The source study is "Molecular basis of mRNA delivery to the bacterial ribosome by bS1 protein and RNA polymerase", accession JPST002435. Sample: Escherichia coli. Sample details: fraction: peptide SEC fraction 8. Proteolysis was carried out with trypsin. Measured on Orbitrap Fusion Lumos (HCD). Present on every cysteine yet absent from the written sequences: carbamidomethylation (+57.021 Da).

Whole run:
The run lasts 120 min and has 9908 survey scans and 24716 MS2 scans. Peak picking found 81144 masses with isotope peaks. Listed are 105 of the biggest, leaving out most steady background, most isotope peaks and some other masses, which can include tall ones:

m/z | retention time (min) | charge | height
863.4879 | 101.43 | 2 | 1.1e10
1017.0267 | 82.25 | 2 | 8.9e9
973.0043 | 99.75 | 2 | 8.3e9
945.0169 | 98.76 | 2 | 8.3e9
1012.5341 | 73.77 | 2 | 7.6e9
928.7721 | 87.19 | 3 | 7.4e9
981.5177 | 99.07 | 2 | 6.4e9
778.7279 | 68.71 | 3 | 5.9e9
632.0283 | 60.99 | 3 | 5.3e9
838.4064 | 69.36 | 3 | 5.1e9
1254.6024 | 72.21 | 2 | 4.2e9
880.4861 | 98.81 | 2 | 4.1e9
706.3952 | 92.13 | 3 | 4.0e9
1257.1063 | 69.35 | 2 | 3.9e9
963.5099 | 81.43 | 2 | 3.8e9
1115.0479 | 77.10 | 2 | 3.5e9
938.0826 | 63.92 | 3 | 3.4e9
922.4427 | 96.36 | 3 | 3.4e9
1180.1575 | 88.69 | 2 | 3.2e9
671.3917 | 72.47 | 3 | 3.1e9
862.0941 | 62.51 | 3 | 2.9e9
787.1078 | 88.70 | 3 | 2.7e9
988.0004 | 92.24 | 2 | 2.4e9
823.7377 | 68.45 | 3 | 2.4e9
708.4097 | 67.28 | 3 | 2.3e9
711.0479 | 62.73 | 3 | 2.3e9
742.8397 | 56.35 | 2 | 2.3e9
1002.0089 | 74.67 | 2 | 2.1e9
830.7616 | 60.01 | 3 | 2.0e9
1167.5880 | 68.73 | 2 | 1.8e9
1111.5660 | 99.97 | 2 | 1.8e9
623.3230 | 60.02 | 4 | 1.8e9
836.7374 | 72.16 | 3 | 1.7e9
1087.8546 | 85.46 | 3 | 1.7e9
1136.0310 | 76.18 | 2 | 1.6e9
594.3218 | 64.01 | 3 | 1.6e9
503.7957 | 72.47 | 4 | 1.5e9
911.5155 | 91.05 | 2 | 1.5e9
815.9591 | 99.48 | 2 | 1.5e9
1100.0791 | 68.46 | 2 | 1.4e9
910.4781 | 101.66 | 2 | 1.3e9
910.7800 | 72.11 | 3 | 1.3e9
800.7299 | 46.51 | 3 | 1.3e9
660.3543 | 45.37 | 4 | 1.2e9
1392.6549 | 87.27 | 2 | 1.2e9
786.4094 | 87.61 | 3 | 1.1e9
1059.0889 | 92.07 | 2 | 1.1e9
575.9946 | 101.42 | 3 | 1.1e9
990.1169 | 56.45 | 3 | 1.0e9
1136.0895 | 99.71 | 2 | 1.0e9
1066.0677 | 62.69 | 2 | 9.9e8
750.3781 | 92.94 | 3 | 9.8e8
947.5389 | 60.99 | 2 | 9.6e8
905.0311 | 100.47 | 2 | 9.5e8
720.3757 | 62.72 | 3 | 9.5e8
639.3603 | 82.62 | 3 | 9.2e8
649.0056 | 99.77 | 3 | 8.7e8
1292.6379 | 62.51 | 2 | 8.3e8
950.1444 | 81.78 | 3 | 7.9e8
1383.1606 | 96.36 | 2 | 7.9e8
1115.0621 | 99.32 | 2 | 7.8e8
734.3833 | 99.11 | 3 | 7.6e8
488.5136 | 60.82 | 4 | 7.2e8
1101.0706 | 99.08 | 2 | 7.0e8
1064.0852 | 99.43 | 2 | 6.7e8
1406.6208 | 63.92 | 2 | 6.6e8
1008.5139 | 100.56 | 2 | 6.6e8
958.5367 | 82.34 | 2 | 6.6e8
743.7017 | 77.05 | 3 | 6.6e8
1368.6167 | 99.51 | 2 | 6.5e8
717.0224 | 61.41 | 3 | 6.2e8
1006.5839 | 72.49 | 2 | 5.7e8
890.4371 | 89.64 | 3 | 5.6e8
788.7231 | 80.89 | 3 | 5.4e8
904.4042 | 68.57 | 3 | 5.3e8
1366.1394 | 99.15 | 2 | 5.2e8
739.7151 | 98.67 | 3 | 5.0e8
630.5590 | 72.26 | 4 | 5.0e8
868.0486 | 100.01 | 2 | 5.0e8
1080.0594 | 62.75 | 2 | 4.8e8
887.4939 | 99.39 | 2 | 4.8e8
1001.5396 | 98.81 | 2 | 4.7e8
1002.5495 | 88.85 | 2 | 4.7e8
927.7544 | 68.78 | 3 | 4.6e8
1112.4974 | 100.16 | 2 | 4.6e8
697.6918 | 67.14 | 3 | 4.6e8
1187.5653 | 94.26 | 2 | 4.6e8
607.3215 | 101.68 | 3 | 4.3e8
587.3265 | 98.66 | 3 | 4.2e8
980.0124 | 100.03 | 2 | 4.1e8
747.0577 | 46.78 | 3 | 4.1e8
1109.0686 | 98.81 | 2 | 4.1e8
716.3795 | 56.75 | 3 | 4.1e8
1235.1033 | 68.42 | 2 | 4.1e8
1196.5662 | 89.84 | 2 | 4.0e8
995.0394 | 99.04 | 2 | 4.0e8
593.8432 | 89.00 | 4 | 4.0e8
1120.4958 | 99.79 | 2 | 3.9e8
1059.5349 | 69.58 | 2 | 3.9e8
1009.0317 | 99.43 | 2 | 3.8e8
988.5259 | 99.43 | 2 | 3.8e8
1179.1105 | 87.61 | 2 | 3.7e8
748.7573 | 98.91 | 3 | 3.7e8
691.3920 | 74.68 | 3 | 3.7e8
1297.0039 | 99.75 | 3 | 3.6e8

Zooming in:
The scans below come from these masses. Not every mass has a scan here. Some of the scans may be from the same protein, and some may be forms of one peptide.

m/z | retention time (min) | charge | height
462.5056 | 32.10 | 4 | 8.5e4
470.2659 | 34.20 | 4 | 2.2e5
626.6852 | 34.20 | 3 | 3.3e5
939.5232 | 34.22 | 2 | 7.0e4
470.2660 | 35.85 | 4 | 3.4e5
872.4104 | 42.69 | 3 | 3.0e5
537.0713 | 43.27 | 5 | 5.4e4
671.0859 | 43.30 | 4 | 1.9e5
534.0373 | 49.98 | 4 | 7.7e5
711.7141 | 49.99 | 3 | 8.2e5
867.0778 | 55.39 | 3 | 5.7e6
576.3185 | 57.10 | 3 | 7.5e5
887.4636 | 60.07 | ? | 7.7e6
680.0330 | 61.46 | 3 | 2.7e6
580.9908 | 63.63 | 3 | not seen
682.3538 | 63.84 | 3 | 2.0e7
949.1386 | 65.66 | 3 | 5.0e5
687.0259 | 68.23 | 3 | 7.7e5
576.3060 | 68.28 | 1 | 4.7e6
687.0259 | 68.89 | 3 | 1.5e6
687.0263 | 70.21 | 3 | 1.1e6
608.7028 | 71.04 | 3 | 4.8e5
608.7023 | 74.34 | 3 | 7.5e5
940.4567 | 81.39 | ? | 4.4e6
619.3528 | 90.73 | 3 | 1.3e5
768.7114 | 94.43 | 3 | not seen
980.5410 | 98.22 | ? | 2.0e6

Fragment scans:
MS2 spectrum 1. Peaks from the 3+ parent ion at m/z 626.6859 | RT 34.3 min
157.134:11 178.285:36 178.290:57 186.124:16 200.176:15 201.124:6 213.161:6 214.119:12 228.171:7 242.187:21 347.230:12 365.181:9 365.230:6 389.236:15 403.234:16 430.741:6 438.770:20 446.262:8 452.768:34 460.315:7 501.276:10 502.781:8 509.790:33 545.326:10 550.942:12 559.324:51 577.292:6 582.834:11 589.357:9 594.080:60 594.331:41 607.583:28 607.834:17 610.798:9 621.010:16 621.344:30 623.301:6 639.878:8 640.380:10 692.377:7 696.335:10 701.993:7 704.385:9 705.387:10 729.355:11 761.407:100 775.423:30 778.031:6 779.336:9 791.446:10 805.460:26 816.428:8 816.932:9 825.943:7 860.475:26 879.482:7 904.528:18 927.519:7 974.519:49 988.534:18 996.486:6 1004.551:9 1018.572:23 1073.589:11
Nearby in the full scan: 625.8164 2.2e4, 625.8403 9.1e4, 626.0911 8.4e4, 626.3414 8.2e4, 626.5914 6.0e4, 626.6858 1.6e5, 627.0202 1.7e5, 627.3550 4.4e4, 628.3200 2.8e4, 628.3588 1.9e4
Peak labels: 347.23 (y3+), 460.32 (y4+), 589.36 (y5+), 704.39 (y6+), 761.41 (y7+), 860.48 (y8+), 430.74 (y8++), 974.52 (y9+), 1073.59 (y10+), 825.94 (y15++), 228.17 (b2+), 365.23 (b3+), 692.38 (b6+), 805.46 (b7+), 403.23 (b7++), 904.53 (b8+), 452.77 (b8++), 1018.57 (b9+), 509.79 (b9++), 559.32 (b10++), 816.93 (b15++), 501.28 (b9-NH3++), 200.18 (a2+), 621.01 (precursor-NH3+++), 186.12 (int(VN-CO)), 201.12 (int(TV)), 213.16 (int(IV)), 214.12 (int(VN)), 621.34 (precursor-NH3+++ isotope)
Plausible peptides: {"VKHPSE(me)IVNVGDEITVK": 0.85}

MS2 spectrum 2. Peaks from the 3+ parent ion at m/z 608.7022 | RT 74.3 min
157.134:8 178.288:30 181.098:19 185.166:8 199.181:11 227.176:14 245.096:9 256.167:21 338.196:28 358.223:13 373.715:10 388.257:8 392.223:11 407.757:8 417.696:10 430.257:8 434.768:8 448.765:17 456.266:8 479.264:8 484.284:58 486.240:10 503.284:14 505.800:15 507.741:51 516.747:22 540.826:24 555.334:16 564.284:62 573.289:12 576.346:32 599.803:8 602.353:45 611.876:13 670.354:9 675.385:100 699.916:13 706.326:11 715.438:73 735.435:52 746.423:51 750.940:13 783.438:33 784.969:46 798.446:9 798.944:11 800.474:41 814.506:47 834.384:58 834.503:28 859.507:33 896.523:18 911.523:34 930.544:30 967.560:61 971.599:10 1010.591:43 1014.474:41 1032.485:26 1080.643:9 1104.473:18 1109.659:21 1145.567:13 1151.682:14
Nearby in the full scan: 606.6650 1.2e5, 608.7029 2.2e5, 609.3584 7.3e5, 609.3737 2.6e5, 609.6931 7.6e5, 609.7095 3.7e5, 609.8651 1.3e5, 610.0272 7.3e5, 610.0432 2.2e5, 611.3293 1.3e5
Peak labels: no assignments
Plausible peptides: no reliable match

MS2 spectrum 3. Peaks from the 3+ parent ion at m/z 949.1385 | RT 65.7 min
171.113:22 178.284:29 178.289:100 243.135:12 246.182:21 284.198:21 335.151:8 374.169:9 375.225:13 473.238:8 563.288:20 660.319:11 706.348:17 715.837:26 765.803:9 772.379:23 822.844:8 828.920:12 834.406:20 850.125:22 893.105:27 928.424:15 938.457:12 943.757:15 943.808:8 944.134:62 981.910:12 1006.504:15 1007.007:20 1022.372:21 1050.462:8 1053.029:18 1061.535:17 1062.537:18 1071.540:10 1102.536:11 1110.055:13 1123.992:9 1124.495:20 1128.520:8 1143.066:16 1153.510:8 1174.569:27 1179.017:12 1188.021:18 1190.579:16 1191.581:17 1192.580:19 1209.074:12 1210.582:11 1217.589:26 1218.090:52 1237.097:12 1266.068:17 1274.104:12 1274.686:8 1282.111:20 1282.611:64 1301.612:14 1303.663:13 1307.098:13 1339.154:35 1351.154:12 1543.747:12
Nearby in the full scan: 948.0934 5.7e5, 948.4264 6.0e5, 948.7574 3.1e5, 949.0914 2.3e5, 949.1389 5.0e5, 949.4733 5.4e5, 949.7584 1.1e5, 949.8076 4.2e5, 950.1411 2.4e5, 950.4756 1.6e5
Peak labels: 246.18 (y2+), 375.23 (y3+), 563.29 (y5+), 706.35 (y6+), 834.41 (y7+), 1061.54 (y9+), 1190.58 (y10+), 1303.66 (y11+), 171.11 (b2+), 284.20 (b3+), 1301.61 (b12+), 1006.50 (b18++), 1007.01 (b18++ isotope), 1062.54 (y9+ isotope), 1191.58 (y10+ isotope), 1192.58 (y10+ 2nd isotope)
Plausible peptides: {"AVIESENSAERDQLLENLQE(me)GMEVK": 0.40}

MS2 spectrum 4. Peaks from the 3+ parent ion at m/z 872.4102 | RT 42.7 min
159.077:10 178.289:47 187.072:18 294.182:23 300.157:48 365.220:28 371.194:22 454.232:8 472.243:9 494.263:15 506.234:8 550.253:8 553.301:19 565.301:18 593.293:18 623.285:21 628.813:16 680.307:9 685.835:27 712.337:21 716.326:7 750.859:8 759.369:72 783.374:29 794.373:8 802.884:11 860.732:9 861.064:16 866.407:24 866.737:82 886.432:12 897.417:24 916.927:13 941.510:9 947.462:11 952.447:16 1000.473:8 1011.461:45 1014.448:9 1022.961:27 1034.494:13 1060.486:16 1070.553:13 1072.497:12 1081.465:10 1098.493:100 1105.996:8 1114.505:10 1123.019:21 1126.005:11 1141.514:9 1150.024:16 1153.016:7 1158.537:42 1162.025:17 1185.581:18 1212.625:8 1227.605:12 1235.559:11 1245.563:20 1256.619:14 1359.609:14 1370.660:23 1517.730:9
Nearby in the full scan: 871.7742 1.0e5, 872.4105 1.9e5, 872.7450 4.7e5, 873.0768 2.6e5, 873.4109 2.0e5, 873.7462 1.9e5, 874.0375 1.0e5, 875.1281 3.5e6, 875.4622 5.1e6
Peak labels: 294.18 (y2+), 365.22 (y3+), 494.26 (y4+), 565.30 (y5+), 712.34 (y6+), 783.37 (y7+), 897.42 (y8+), 1011.46 (y9+), 506.23 (y9++), 1098.49 (y10+), 1245.56 (y11+), 623.29 (y11++), 1359.61 (y12+), 680.31 (y12++), 1022.96 (y18++), 1072.50 (y19++), 1123.02 (y20++), 1158.54 (y21++), 187.07 (b2+), 300.16 (b3+), 371.19 (b4+), 472.24 (b5+), 941.51 (b9+), 1070.55 (b10+), 1185.58 (b11+), 593.29 (b11++), 1256.62 (b12+), 628.81 (b12++), 1370.66 (b13+), 685.84 (b13++), 1517.73 (b14+), 759.37 (b14++), 802.88 (b15++), 916.93 (b17++), 952.45 (b18++), 1126.01 (b21++), 947.46 (y9-CH4SO+), 1034.49 (y10-CH4SO+), 1081.47 (y10-NH3+), 1014.45 (y18-NH3++), 1114.51 (y20-NH3++), 1150.02 (y21-NH3++), 454.23 (b5-H2O+), 553.30 (b6-H2O+), 750.86 (b14-NH3++), 794.37 (b15-NH3++), 1153.02 (b22-NH3++), 159.08 (a2+), 866.41 (precursor-H2O+++), 866.74 (precursor-NH3+++)
Plausible peptides: {"DAIATVNKQEDANFSNNAM(ox)AEAFK": 0.99}

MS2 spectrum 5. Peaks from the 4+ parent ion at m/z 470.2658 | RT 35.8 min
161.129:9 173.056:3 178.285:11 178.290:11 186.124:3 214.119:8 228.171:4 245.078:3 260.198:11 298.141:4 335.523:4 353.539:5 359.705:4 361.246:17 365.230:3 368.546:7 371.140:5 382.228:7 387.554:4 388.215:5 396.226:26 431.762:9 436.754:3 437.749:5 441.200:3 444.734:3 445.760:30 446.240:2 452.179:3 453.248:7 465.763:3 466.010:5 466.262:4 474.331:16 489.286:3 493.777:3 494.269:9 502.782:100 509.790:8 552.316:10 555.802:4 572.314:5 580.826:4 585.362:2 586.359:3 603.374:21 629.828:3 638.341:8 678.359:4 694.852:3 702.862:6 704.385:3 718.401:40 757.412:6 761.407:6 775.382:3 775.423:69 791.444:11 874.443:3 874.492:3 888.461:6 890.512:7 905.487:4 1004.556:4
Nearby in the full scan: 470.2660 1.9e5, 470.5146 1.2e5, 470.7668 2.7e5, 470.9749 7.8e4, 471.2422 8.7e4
Peak labels: no assignments
Plausible peptides: no confident match

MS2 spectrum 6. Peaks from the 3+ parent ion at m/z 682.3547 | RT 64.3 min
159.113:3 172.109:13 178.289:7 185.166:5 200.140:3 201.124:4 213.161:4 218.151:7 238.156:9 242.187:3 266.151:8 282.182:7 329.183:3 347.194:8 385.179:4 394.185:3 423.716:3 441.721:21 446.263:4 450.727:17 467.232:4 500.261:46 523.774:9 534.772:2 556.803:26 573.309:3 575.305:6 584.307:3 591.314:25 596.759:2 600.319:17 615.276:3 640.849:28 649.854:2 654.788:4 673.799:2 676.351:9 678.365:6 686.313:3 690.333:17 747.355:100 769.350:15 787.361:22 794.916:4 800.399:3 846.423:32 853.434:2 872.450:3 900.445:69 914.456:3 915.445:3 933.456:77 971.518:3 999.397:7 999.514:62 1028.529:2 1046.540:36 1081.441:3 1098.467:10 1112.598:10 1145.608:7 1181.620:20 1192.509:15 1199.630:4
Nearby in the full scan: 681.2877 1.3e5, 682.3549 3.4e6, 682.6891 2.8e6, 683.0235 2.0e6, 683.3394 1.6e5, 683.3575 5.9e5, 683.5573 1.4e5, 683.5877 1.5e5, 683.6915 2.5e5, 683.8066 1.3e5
Peak labels: 218.15 (y2+), 347.19 (y3+), 446.26 (y4+), 575.31 (y5+), 690.33 (y6+), 747.36 (y7+), 846.42 (y8+), 423.72 (y8++), 933.46 (y9+), 467.23 (y9++), 1046.54 (y10+), 523.77 (y10++), 1145.61 (y11+), 573.31 (y11++), 615.28 (b5+), 686.31 (b6+), 787.36 (b7+), 394.19 (b7++), 900.45 (b8+), 450.73 (b8++), 999.51 (b9+), 500.26 (b9++), 1112.60 (b10+), 556.80 (b10++), 1199.63 (b11+), 600.32 (b11++), 649.85 (b12++), 678.37 (b13++), 800.40 (b15++), 914.46 (b17++), 200.14 (y2-H2O+), 201.12 (y2-NH3+), 329.18 (y3-H2O+), 915.45 (y9-H2O+), 1028.53 (y10-H2O+), 769.35 (b7-H2O+), 385.18 (b7-H2O++), 441.72 (b8-H2O++), 1181.62 (b11-H2O+), 591.31 (b11-H2O++), 640.85 (b12-H2O++), 872.45 (a8+), 971.52 (a9+), 676.35 (precursor-H2O+++), 185.17 (int(LV-CO)), 213.16 (int(LV))
Plausible peptides: {"DRVEDATLVLSVGDEVEAK": 0.99}

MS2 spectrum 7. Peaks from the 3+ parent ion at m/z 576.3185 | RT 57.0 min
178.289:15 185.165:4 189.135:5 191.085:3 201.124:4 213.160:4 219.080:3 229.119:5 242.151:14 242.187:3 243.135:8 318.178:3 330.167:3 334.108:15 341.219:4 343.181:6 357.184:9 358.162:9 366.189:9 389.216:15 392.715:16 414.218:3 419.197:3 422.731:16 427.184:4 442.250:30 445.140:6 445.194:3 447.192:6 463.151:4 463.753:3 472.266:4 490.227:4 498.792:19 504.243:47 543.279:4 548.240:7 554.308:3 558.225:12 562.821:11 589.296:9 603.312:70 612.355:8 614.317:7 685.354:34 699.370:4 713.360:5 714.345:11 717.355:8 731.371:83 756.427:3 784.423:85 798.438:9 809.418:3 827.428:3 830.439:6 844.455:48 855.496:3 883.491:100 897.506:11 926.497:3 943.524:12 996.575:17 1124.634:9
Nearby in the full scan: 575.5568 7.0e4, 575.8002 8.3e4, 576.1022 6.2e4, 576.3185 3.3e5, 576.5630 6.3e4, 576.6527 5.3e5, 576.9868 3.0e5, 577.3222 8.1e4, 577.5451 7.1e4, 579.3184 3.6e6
Peak labels: 318.18 (y2+), 389.22 (y3+), 504.24 (y4+), 603.31 (y5+), 731.37 (y6+), 366.19 (y6++), 844.46 (y7+), 422.73 (y7++), 943.52 (y8+), 472.27 (y8++), 543.28 (b5+), 614.32 (b6+), 685.35 (b7+), 343.18 (b7++), 784.42 (b8+), 392.72 (b8++), 883.49 (b9+), 442.25 (b9++), 996.58 (b10+), 498.79 (b10++), 1124.63 (b11+), 562.82 (b11++), 612.36 (b12++), 713.36 (y6-H2O+), 714.35 (y6-NH3+), 357.18 (y6-H2O++), 827.43 (y7-NH3+), 414.22 (y7-NH3++), 926.50 (y8-NH3+), 463.75 (y8-NH3++), 554.31 (b11-NH3++), 756.43 (a8+), 855.50 (a9+), 185.17 (int(VL-CO)), 213.16 (int(VL)), 242.15 (int(LQ)), 243.14 (int(EI)), 341.22 (int(VLQ)), 358.16 (int(DEI))
Plausible peptides: {"KGDEIAAVVLQVDAE(me)R": 0.60, "KGDEIAAVVLQVDAER(me)": 0.30}
The fragments leave the site open.

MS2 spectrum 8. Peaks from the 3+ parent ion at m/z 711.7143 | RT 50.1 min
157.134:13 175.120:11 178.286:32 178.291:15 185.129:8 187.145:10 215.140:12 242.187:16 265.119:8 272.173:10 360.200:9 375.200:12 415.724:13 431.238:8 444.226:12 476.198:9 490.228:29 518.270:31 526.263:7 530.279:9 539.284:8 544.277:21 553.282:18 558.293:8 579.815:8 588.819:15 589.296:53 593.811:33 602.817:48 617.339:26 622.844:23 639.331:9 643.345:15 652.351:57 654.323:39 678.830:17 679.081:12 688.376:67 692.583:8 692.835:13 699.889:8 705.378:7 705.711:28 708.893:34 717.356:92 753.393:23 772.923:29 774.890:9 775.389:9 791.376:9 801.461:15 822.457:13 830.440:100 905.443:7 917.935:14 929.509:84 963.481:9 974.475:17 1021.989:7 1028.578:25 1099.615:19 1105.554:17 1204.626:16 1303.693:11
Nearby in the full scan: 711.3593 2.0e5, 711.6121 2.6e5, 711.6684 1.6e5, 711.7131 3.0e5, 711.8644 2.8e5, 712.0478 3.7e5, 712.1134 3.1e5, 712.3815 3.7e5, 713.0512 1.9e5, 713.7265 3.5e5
Peak labels: 175.12 (y1+), 375.20 (y3+), 490.23 (y4+), 589.30 (y5+), 717.36 (y6+), 830.44 (y7+), 415.72 (y7++), 929.51 (y8+), 1028.58 (y9+), 1099.62 (y10+), 963.48 (b8+), 1105.55 (b10+), 553.28 (b10++), 1204.63 (b11+), 602.82 (b11++), 1303.69 (b12+), 652.35 (b12++), 708.89 (b13++), 772.92 (b14++), 822.46 (b15++), 544.28 (b10-H2O++), 593.81 (b11-H2O++), 643.35 (b12-H2O++), 699.89 (b13-H2O++), 265.12 (a2+), 705.71 (precursor-H2O+++), 157.13 (int(IA-CO)), 185.13 (int(IA))
Plausible peptides: {"EYKKGDEIAAVVLQVDAER": 0.99}

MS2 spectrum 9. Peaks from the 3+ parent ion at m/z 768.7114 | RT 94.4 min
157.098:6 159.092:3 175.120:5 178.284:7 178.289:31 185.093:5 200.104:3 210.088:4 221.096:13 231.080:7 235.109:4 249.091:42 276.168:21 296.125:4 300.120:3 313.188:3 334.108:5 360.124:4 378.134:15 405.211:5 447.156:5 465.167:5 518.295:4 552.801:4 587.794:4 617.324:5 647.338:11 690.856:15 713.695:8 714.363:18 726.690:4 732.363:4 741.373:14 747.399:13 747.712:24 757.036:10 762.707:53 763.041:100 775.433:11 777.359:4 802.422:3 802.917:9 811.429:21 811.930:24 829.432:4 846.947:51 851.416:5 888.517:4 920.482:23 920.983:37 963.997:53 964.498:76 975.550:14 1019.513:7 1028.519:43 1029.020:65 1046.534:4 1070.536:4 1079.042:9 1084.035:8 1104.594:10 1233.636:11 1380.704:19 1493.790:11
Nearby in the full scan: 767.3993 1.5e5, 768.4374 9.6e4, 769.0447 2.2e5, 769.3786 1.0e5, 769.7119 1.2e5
Peak labels: 175.12 (y1+), 276.17 (y2+), 405.21 (y3+), 518.30 (y4+), 647.34 (y5+), 775.43 (y6+), 888.52 (y7+), 975.55 (y8+), 1104.59 (y9+), 552.80 (y9++), 1233.64 (y10+), 617.32 (y10++), 1380.70 (y11+), 690.86 (y11++), 1493.79 (y12+), 747.40 (y12++), 811.43 (y13++), 846.95 (y14++), 920.48 (y15++), 964.00 (y16++), 1028.52 (y17++), 1079.04 (y18++), 249.09 (b2+), 378.13 (b3+), 465.17 (b4+), 802.42 (y13-H2O++), 802.92 (y13-NH3++), 1019.51 (y17-H2O++), 1070.54 (y18-NH3++), 185.09 (b2-CH4SO+), 231.08 (b2-H2O+), 360.12 (b3-H2O+), 447.16 (b4-H2O+), 221.10 (a2+), 762.71 (precursor-H2O+++), 763.04 (precursor-NH3+++), 200.10 (int(AQ)), 235.11 (int(SF)), 313.19 (int(AQL)), 811.93 (y13++ isotope), 920.98 (y15++ isotope), 964.50 (y16++ isotope), 1029.02 (y17++ isotope)
Plausible peptides: {"M(ox)TESFAQLFEESLKEIETR": 0.99}

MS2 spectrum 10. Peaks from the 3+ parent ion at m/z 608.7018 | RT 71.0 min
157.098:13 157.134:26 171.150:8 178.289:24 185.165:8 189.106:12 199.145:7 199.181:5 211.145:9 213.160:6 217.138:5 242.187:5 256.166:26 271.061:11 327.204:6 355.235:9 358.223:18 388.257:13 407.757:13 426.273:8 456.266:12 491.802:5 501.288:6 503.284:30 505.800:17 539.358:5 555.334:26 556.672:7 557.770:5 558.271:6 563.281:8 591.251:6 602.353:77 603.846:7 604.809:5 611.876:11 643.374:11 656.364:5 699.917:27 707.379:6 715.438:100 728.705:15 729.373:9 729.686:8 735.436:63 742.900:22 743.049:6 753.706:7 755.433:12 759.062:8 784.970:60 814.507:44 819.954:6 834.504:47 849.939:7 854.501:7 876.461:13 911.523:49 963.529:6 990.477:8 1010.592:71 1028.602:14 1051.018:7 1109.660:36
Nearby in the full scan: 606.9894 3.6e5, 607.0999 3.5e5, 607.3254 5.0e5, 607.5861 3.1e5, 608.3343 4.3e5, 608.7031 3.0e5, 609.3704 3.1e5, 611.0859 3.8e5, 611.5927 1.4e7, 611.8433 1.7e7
Peak labels: no assignments
Plausible peptides: unknown

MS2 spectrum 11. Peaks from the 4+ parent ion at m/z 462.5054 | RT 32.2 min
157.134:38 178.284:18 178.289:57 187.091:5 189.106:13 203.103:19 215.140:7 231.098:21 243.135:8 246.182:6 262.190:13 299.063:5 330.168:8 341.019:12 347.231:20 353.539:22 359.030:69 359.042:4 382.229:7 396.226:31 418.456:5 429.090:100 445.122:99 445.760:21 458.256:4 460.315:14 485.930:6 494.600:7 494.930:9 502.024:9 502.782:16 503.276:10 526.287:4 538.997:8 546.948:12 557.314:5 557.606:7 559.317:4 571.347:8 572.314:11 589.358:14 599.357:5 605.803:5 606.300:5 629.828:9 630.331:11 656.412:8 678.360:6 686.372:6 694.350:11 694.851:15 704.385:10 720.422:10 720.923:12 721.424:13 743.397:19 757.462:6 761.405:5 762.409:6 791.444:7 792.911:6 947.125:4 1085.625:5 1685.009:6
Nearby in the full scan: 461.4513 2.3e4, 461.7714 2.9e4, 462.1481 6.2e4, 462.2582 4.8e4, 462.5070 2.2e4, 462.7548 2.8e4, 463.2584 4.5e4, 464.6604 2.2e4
Relative to scan 1, the neutral mass is about 31.04 Da lighter. Shared peaks include that scan's y3+, y4+, y5+, y6+ and y7+.
Peak labels: 246.18 (y2+), 347.23 (y3+), 460.32 (y4+), 589.36 (y5+), 704.39 (y6+), 761.41 (y7+), 678.36 (b6+), 791.44 (b7+), 396.23 (b7++), 445.76 (b8++), 572.31 (b11++), 629.83 (b12++), 694.35 (b13++), 571.35 (y5-H2O+), 686.37 (y6-H2O+), 743.40 (y7-H2O+), 330.17 (int(SEI)), 526.29 (int(PSEIV)), 630.33 (b12++ isotope), 694.85 (b13++ isotope)
Plausible peptides: {"VKHPSEIVN(-nh3)VGDEITVK": 0.50}

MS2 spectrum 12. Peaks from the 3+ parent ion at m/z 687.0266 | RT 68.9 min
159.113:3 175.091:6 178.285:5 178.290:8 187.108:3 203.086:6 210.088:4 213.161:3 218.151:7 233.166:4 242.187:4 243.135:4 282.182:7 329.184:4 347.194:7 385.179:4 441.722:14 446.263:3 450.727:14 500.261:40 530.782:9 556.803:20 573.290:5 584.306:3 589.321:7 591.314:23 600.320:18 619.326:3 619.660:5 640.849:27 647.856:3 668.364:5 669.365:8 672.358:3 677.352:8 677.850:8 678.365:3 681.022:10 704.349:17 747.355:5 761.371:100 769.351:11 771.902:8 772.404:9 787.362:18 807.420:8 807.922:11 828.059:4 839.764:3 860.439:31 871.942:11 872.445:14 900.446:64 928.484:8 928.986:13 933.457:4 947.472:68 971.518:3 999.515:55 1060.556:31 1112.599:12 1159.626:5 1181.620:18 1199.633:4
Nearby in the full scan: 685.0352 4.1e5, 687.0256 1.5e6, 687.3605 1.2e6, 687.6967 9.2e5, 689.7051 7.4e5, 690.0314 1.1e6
Compared with scan 6, the neutral mass is about 14.02 Da heavier. Shared peaks include scan 6's b10+, b10++, b11+, b11++, b13++, y2+, y3+ and y4+. Shifted by that mass: that scan's y5+ to 589.32, y6+ to 704.35, y7+ to 761.37, y8+ to 860.44, y9+ to 947.47.
Peak labels: 218.15 (y2+), 347.19 (y3+), 446.26 (y4+), 589.32 (y5+), 704.35 (y6+), 761.37 (y7+), 860.44 (y8+), 947.47 (y9+), 1060.56 (y10+), 530.78 (y10++), 1159.63 (y11+), 787.36 (b7+), 900.45 (b8+), 450.73 (b8++), 999.52 (b9+), 500.26 (b9++), 1112.60 (b10+), 556.80 (b10++), 1199.63 (b11+), 600.32 (b11++), 678.37 (b13++), 329.18 (y3-H2O+), 771.90 (y15-NH3++), 769.35 (b7-H2O+), 385.18 (b7-H2O++), 441.72 (b8-H2O++), 1181.62 (b11-H2O+), 591.31 (b11-H2O++), 640.85 (b12-H2O++), 669.37 (b13-H2O++), 971.52 (a9+), 681.02 (precursor-H2O+++), 159.11 (int(SV-CO)), 187.11 (int(SV)), 213.16 (int(LV)), 243.14 (int(E(me)V)), 772.40 (y15-NH3++ isotope)
Plausible peptides: {"DRVEDATLVLSVGDE(me)VEAK": 0.85}

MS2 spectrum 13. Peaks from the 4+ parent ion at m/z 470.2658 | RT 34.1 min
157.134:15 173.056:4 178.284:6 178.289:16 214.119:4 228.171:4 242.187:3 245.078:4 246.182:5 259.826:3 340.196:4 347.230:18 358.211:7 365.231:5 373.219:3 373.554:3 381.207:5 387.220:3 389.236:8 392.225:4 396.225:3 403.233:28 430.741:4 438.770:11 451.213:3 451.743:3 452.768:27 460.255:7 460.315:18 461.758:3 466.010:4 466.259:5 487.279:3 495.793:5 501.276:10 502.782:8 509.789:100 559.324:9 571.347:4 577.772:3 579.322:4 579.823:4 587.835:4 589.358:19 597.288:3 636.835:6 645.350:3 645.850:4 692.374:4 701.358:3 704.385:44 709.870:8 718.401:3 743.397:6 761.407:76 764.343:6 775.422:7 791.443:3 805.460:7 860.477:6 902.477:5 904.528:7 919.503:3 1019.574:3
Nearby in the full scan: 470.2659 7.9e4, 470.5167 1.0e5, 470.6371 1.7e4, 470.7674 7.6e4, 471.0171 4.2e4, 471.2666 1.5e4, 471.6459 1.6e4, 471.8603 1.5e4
Same neutral mass as scan 1, at another charge and at about the same time. Shared peaks include that scan's b10++, y3+, y4+, y5+, y6+, y7+, y8+ and y8++.
Peak labels: 246.18 (y2+), 347.23 (y3+), 460.32 (y4+), 589.36 (y5+), 704.39 (y6+), 761.41 (y7+), 381.21 (y7++), 860.48 (y8+), 430.74 (y8++), 228.17 (b2+), 365.23 (b3+), 692.37 (b6+), 805.46 (b7+), 403.23 (b7++), 904.53 (b8+), 452.77 (b8++), 509.79 (b9++), 340.20 (b9+++), 559.32 (b10++), 373.22 (b10+++), 587.84 (b11++), 392.23 (b11+++), 645.35 (b12++), 709.87 (b13++), 571.35 (y5-H2O+), 743.40 (y7-H2O+), 501.28 (b9-NH3++), 579.32 (b11-NH3++), 636.84 (b12-NH3++), 701.36 (b13-NH3++), 466.01 (precursor-NH3++++), 173.06 (int(GD)), 214.12 (int(VN)), 245.08 (int(DE)), 373.55 (b10+++ isotope), 466.26 (precursor-NH3++++ isotope), 579.82 (b11-NH3++ isotope), 645.85 (b12++ isotope)
Plausible peptides: {"VKHPSE(me)IVNVGDEITVK": 0.85}

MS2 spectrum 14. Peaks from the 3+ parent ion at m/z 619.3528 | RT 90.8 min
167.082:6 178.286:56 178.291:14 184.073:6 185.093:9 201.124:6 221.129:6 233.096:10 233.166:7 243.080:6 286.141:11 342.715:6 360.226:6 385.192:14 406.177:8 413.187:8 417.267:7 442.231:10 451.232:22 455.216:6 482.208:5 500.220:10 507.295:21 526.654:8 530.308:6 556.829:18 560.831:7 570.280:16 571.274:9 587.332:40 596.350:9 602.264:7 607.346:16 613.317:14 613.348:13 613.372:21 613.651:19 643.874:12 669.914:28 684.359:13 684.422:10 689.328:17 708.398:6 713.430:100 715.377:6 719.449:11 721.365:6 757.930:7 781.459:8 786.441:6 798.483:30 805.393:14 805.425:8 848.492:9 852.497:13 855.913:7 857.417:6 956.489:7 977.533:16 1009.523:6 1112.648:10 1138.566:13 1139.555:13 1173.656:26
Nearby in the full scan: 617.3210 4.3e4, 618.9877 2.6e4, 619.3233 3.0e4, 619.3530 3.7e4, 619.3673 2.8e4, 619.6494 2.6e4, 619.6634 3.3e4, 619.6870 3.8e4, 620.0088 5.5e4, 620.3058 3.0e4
Peak labels: 781.46 (y7+), 852.50 (y8+), 1112.65 (y10+), 556.83 (y10++), 613.37 (y11++), 669.91 (y12++), 713.43 (y13++), 798.48 (y15++), 243.08 (b2-H2O+), 413.19 (b4-H2O+), 500.22 (b5-H2O+), 233.10 (a2+), 613.35 (precursor-H2O+++)
Plausible peptides: {"EMGLSLIFIAHDLAVVK": 0.90}

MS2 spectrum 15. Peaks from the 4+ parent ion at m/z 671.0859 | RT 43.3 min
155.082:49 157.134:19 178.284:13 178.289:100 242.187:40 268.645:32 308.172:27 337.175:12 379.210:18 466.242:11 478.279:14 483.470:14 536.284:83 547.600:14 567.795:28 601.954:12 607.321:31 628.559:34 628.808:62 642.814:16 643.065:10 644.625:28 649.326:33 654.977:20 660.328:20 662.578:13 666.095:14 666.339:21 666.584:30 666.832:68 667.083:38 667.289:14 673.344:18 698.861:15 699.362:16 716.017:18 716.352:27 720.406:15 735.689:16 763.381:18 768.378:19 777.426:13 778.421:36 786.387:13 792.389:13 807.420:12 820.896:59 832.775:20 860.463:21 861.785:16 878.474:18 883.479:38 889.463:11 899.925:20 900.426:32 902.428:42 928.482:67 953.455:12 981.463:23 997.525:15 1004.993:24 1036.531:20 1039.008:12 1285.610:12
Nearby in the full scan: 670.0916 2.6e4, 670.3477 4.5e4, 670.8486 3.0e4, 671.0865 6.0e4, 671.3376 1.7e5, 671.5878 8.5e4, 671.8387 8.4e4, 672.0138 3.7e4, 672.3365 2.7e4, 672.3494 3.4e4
Peak labels: 536.28 (y4+), 268.65 (y4++), 673.34 (y5+), 337.18 (y5++), 883.48 (y7+), 997.53 (y8+), 567.80 (y9++), 649.33 (y10++), 698.86 (y11++), 466.24 (y11+++), 763.38 (y12++), 820.90 (y13++), 547.60 (y13+++), 902.43 (y14++), 601.95 (y14+++), 981.46 (y16++), 768.38 (y19+++), 628.56 (y21++++), 642.81 (y22++++), 308.17 (b3+), 379.21 (b4+), 478.28 (b5+), 607.32 (b6+), 720.41 (b7+), 777.43 (b8+), 878.47 (b9+), 1285.61 (b12+), 899.93 (b16++), 1004.99 (b18++), 716.02 (b19+++), 860.46 (b9-H2O+), 666.58 (precursor-H2O++++), 666.83 (precursor-NH3++++), 628.81 (y21++++ isotope), 643.07 (y22++++ isotope), 667.08 (precursor-NH3++++ isotope), 699.36 (y11++ isotope), 716.35 (b19+++ isotope), 900.43 (b16++ isotope)
Plausible peptides: {"LGHAVELGTYDEVYHNPLHPYTR": 0.99}

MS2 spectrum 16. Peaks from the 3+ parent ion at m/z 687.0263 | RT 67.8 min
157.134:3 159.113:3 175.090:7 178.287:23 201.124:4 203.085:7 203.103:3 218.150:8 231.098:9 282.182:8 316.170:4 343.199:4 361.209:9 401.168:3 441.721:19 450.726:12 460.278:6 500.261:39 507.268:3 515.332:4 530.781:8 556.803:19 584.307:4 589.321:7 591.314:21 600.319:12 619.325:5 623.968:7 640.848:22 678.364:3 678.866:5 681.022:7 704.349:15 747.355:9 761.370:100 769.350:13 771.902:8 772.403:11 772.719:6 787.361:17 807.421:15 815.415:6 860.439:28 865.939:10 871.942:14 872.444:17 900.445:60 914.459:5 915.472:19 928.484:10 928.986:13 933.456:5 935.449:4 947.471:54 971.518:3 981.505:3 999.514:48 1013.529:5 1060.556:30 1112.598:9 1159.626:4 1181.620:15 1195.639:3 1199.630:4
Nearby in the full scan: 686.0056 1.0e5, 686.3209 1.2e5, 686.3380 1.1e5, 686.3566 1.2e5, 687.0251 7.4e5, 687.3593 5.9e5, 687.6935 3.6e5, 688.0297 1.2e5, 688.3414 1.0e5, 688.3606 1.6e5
Same precursor as scan 12. A modification may sit on another residue here, which would move the fragments between the two sites. Recurring here: scan 12's y5+, y6+, y7+, y8+, y9+, y10+, y10++ and y11+.
Peak labels: 218.15 (y2+), 361.21 (y3+), 460.28 (y4+), 589.32 (y5+), 704.35 (y6+), 761.37 (y7+), 860.44 (y8+), 947.47 (y9+), 1060.56 (y10+), 530.78 (y10++), 1159.63 (y11+), 787.36 (b7+), 900.45 (b8+), 450.73 (b8++), 999.51 (b9+), 500.26 (b9++), 1112.60 (b10+), 556.80 (b10++), 1199.63 (b11+), 600.32 (b11++), 678.36 (b13++), 201.12 (y2-NH3+), 343.20 (y3-H2O+), 678.87 (y13-NH3++), 771.90 (y15-NH3++), 769.35 (b7-H2O+), 441.72 (b8-H2O++), 981.51 (b9-H2O+), 1181.62 (b11-H2O+), 591.31 (b11-H2O++), 640.85 (b12-H2O++), 971.52 (a9+), 681.02 (precursor-H2O+++), 401.17 (int(VGDE)), 772.40 (y15-NH3++ isotope)
Plausible peptides: {"DRVEDATLVLSVGDEVE(me)AK": 0.90}

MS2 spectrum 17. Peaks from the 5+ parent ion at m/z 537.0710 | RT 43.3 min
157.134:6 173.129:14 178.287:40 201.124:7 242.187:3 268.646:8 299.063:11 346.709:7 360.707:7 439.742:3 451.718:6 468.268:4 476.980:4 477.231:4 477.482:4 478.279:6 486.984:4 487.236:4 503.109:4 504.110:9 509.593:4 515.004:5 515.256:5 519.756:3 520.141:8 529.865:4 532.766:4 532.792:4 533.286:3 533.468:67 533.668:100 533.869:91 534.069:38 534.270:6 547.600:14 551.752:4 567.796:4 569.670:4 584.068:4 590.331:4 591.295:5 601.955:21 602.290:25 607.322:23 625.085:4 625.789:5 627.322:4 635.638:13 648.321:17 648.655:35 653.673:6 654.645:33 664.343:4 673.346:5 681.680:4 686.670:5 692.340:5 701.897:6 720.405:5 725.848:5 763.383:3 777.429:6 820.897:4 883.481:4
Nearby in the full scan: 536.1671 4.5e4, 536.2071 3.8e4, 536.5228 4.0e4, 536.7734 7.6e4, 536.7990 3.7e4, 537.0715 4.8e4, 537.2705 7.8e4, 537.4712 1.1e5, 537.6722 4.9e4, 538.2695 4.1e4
Same neutral mass as scan 15, at another charge and at about the same time. The peaks in common include scan 15's y4++, y5+, y7+, y9++, y12++, y13++, y13+++ and y14+++.
Peak labels: 268.65 (y4++), 673.35 (y5+), 883.48 (y7+), 567.80 (y9++), 763.38 (y12++), 820.90 (y13++), 547.60 (y13+++), 601.96 (y14+++), 635.64 (y15+++), 654.65 (y16+++), 692.34 (y17+++), 478.28 (b5+), 607.32 (b6+), 720.41 (b7+), 360.71 (b7++), 777.43 (b8+), 439.74 (b9++), 533.47 (precursor-H2O^5), 533.67 (precursor-NH3^5), 533.87 (precursor-NH3^5 isotope), 534.07 (precursor-NH3^5 2nd isotope), 534.27 (precursor-NH3^5 3rd isotope), 602.29 (y14+++ isotope)
Plausible peptides: {"LGHAVELGTYDEVYHNPLHPYTR": 0.99}

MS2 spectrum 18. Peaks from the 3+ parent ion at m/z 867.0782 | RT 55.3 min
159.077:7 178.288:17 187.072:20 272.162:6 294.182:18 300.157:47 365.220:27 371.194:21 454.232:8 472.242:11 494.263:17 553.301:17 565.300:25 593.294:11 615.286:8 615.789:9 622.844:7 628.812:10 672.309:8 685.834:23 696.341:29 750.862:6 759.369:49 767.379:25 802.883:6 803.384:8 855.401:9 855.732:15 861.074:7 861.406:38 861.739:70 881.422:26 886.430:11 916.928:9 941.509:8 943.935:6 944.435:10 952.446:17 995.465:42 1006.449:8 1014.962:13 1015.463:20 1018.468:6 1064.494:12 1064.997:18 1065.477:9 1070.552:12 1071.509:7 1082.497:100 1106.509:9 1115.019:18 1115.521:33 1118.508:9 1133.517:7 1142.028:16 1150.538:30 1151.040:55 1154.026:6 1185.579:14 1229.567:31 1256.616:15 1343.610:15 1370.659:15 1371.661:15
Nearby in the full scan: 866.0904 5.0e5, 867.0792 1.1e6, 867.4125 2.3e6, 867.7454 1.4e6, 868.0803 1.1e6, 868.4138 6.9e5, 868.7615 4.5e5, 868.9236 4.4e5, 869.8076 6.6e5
Compared with scan 4, the neutral mass is about 16.00 Da lighter. Shared peaks include that scan's b14++, b15++, b17++, b18++, y2+, y3+, y4+ and y5+. Moved by the same mass: that scan's y6+ to 696.34, y7+ to 767.38, y8+ to 881.42, y9+ to 995.47, y10+ to 1082.50.
Peak labels: 294.18 (y2+), 365.22 (y3+), 494.26 (y4+), 565.30 (y5+), 696.34 (y6+), 767.38 (y7+), 881.42 (y8+), 995.47 (y9+), 1082.50 (y10+), 1229.57 (y11+), 615.29 (y11++), 1343.61 (y12+), 672.31 (y12++), 1014.96 (y18++), 1064.49 (y19++), 1115.02 (y20++), 1150.54 (y21++), 187.07 (b2+), 300.16 (b3+), 371.19 (b4+), 472.24 (b5+), 941.51 (b9+), 1070.55 (b10+), 1185.58 (b11+), 593.29 (b11++), 1256.62 (b12+), 628.81 (b12++), 1370.66 (b13+), 685.83 (b13++), 759.37 (b14++), 802.88 (b15++), 916.93 (b17++), 952.45 (b18++), 1065.48 (y10-NH3+), 1006.45 (y18-NH3++), 1106.51 (y20-NH3++), 1142.03 (y21-NH3++), 454.23 (b5-H2O+), 553.30 (b6-H2O+), 943.94 (b18-NH3++), 159.08 (a2+), 272.16 (a3+), 861.07 (precursor-H2O+++), 861.41 (precursor-NH3+++), 615.79 (y11++ isotope), 803.38 (b15++ isotope), 861.74 (precursor-NH3+++ isotope), 944.44 (b18-NH3++ isotope), 1015.46 (y18++ isotope), 1065.00 (y19++ isotope), 1115.52 (y20++ isotope), 1151.04 (y21++ isotope), 1371.66 (b13+ isotope)
Plausible peptides: {"DAIATVNKQEDANFSNNAMAEAFK": 0.99}

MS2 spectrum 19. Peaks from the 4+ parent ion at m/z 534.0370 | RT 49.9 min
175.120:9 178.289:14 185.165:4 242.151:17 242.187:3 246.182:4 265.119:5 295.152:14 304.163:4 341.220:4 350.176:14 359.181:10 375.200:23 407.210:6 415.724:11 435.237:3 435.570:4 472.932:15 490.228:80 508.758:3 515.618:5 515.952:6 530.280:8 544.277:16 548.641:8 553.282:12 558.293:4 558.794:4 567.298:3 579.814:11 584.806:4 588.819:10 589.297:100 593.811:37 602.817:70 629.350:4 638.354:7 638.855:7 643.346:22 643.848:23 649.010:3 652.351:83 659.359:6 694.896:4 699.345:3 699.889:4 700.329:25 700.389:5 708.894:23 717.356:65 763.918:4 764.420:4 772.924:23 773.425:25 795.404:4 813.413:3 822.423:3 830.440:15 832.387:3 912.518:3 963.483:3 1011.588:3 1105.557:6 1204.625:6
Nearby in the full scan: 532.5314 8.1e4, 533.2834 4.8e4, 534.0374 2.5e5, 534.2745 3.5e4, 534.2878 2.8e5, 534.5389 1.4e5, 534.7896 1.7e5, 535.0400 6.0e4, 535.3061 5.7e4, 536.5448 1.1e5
Same neutral mass as scan 8, at another charge and at about the same time. Shared peaks include that scan's b14++, y1+, y3+, y4+, y5+, y6+, y7+ and y7++.
Peak labels: 175.12 (y1+), 304.16 (y2+), 375.20 (y3+), 490.23 (y4+), 589.30 (y5+), 295.15 (y5++), 717.36 (y6+), 359.18 (y6++), 830.44 (y7+), 415.72 (y7++), 963.48 (b8+), 1105.56 (b10+), 553.28 (b10++), 1204.63 (b11+), 602.82 (b11++), 652.35 (b12++), 435.24 (b12+++), 708.89 (b13++), 472.93 (b13+++), 772.92 (b14++), 515.62 (b14+++), 548.64 (b15+++), 699.35 (y6-H2O+), 700.33 (y6-NH3+), 350.18 (y6-H2O++), 813.41 (y7-NH3+), 407.21 (y7-NH3++), 832.39 (b7-H2O+), 508.76 (b9-H2O++), 544.28 (b10-H2O++), 593.81 (b11-H2O++), 643.35 (b12-H2O++), 699.89 (b13-H2O++), 763.92 (b14-H2O++), 265.12 (a2+), 242.15 (int(LQ)), 341.22 (int(VLQ)), 435.57 (b12+++ isotope), 515.95 (b14+++ isotope), 643.85 (b12-H2O++ isotope), 700.39 (b13-H2O++ isotope), 764.42 (b14-H2O++ isotope), 773.43 (b14++ isotope)
Plausible peptides: {"EYKKGDEIAAVVLQVDAER": 0.99}

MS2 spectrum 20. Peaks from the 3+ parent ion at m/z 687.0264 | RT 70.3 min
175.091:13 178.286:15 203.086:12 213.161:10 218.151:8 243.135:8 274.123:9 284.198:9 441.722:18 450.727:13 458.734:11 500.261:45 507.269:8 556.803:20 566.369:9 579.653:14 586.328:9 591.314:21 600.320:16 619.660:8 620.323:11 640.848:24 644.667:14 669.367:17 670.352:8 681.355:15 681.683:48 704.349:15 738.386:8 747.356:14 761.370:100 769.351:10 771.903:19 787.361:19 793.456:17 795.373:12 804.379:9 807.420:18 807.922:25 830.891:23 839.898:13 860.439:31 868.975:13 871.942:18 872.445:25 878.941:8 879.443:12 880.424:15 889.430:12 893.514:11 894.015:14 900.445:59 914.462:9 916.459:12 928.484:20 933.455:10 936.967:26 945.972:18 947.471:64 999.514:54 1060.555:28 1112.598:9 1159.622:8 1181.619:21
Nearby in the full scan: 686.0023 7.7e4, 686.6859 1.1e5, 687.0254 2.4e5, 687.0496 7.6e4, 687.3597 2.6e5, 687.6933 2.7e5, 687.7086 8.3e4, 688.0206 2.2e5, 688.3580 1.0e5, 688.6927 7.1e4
Peak labels: 218.15 (y2+), 704.35 (y6+), 761.37 (y7+), 860.44 (y8+), 947.47 (y9+), 1060.56 (y10+), 1159.62 (y11+), 787.36 (b7+), 900.45 (b8+), 450.73 (b8++), 999.51 (b9+), 500.26 (b9++), 1112.60 (b10+), 556.80 (b10++), 600.32 (b11++), 771.90 (y15-NH3++), 769.35 (b7-H2O+), 441.72 (b8-H2O++), 1181.62 (b11-H2O+), 591.31 (b11-H2O++), 640.85 (b12-H2O++), 872.45 (a8+), 681.36 (precursor-NH3+++), 213.16 (int(LV)), 243.14 (int(E(me)V))
Plausible peptides: {"DRVEDATLVLSVGDE(me)VEAK": 0.40, "DRVEDATLVLSVGDEVE(me)AK": 0.30, "DRVEDATLVLSVGD(me)EVEAK": 0.15}
The fragments leave the site open.

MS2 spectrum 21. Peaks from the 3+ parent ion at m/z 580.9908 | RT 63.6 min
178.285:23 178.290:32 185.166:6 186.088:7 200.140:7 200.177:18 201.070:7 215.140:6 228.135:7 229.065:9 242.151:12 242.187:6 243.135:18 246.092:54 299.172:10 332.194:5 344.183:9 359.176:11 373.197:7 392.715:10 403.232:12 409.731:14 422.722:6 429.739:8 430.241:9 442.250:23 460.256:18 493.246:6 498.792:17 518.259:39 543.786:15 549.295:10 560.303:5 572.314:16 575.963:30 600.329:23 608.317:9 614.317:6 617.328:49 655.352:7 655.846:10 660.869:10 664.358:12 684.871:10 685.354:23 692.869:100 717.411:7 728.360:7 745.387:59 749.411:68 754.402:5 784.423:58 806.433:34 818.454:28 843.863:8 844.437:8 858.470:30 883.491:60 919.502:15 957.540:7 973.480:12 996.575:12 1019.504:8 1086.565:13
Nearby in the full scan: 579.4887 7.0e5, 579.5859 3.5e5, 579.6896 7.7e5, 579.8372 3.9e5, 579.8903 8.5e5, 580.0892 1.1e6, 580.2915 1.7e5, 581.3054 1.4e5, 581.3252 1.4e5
Peak labels: 332.19 (y2+), 403.23 (y3+), 518.26 (y4+), 617.33 (y5+), 745.39 (y6+), 373.20 (y6++), 858.47 (y7+), 429.74 (y7++), 957.54 (y8+), 614.32 (b6+), 685.35 (b7+), 784.42 (b8+), 392.72 (b8++), 883.49 (b9+), 442.25 (b9++), 996.58 (b10+), 498.79 (b10++), 728.36 (y6-NH3+), 660.87 (b13-H2O++), 242.15 (int(AAV))
Plausible peptides: {"KGDEIAAVVLQVDAE(me)R(me)": 0.85}

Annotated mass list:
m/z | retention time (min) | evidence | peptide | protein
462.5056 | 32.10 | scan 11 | VKHPSEIVN(-nh3)VGDEITVK (uncertain) | rpsA, if the peptide is right
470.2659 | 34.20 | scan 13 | VKHPSE(me)IVNVGDEITVK | rpsA
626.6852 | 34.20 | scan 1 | VKHPSE(me)IVNVGDEITVK | rpsA
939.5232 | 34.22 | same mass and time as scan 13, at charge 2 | VKHPSE(me)IVNVGDEITVK | rpsA
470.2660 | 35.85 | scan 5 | unknown | -
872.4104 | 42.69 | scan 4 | DAIATVNKQEDANFSNNAM(ox)AEAFK | rpsA
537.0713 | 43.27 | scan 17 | LGHAVELGTYDEVYHNPLHPYTR | oppF
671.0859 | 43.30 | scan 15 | LGHAVELGTYDEVYHNPLHPYTR | oppF
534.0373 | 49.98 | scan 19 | EYKKGDEIAAVVLQVDAER | rpsA
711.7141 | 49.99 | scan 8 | EYKKGDEIAAVVLQVDAER | rpsA
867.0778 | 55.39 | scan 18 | DAIATVNKQEDANFSNNAMAEAFK | rpsA
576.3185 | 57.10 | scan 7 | KGDEIAAVVLQVDAE(me)R (site uncertain) | rpsA
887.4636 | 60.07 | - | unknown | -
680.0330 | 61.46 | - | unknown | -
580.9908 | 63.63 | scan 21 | KGDEIAAVVLQVDAE(me)R(me) | rpsA
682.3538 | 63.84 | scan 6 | DRVEDATLVLSVGDEVEAK | rpsA
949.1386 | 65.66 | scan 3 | AVIESENSAERDQLLENLQE(me)GMEVK (only a guess) | rpsA, if the peptide is right
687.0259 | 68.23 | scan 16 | DRVEDATLVLSVGDEVE(me)AK | rpsA
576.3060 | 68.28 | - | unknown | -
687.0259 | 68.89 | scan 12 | DRVEDATLVLSVGDE(me)VEAK | rpsA
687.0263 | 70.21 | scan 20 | DRVEDATLVLSVGDE(me)VEAK (site uncertain) | rpsA
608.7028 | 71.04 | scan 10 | unknown | -
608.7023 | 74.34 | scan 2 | unknown | -
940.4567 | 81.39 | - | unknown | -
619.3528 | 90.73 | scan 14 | EMGLSLIFIAHDLAVVK | oppF
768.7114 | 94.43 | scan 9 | M(ox)TESFAQLFEESLKEIETR | rpsA
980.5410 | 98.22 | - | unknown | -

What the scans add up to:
- Scans 1, 4, 6, 7, 8, 9, 12, 13, 16, 18, 19, 20 and 21: 6 peptides of Small ribosomal subunit protein bS1 (rpsA, P0AG69). These scans cover residues 1-19, 228-244, 408-426, 486-504 and 529-552 of its 557 residues. Scans 3 and 11 may belong here too.
- Scans 14, 15 and 17: 2 peptides of Oligopeptide transport ATP-binding protein OppF (oppF, P77737). These scans cover residues 213-229 and 240-262 of its 334 residues.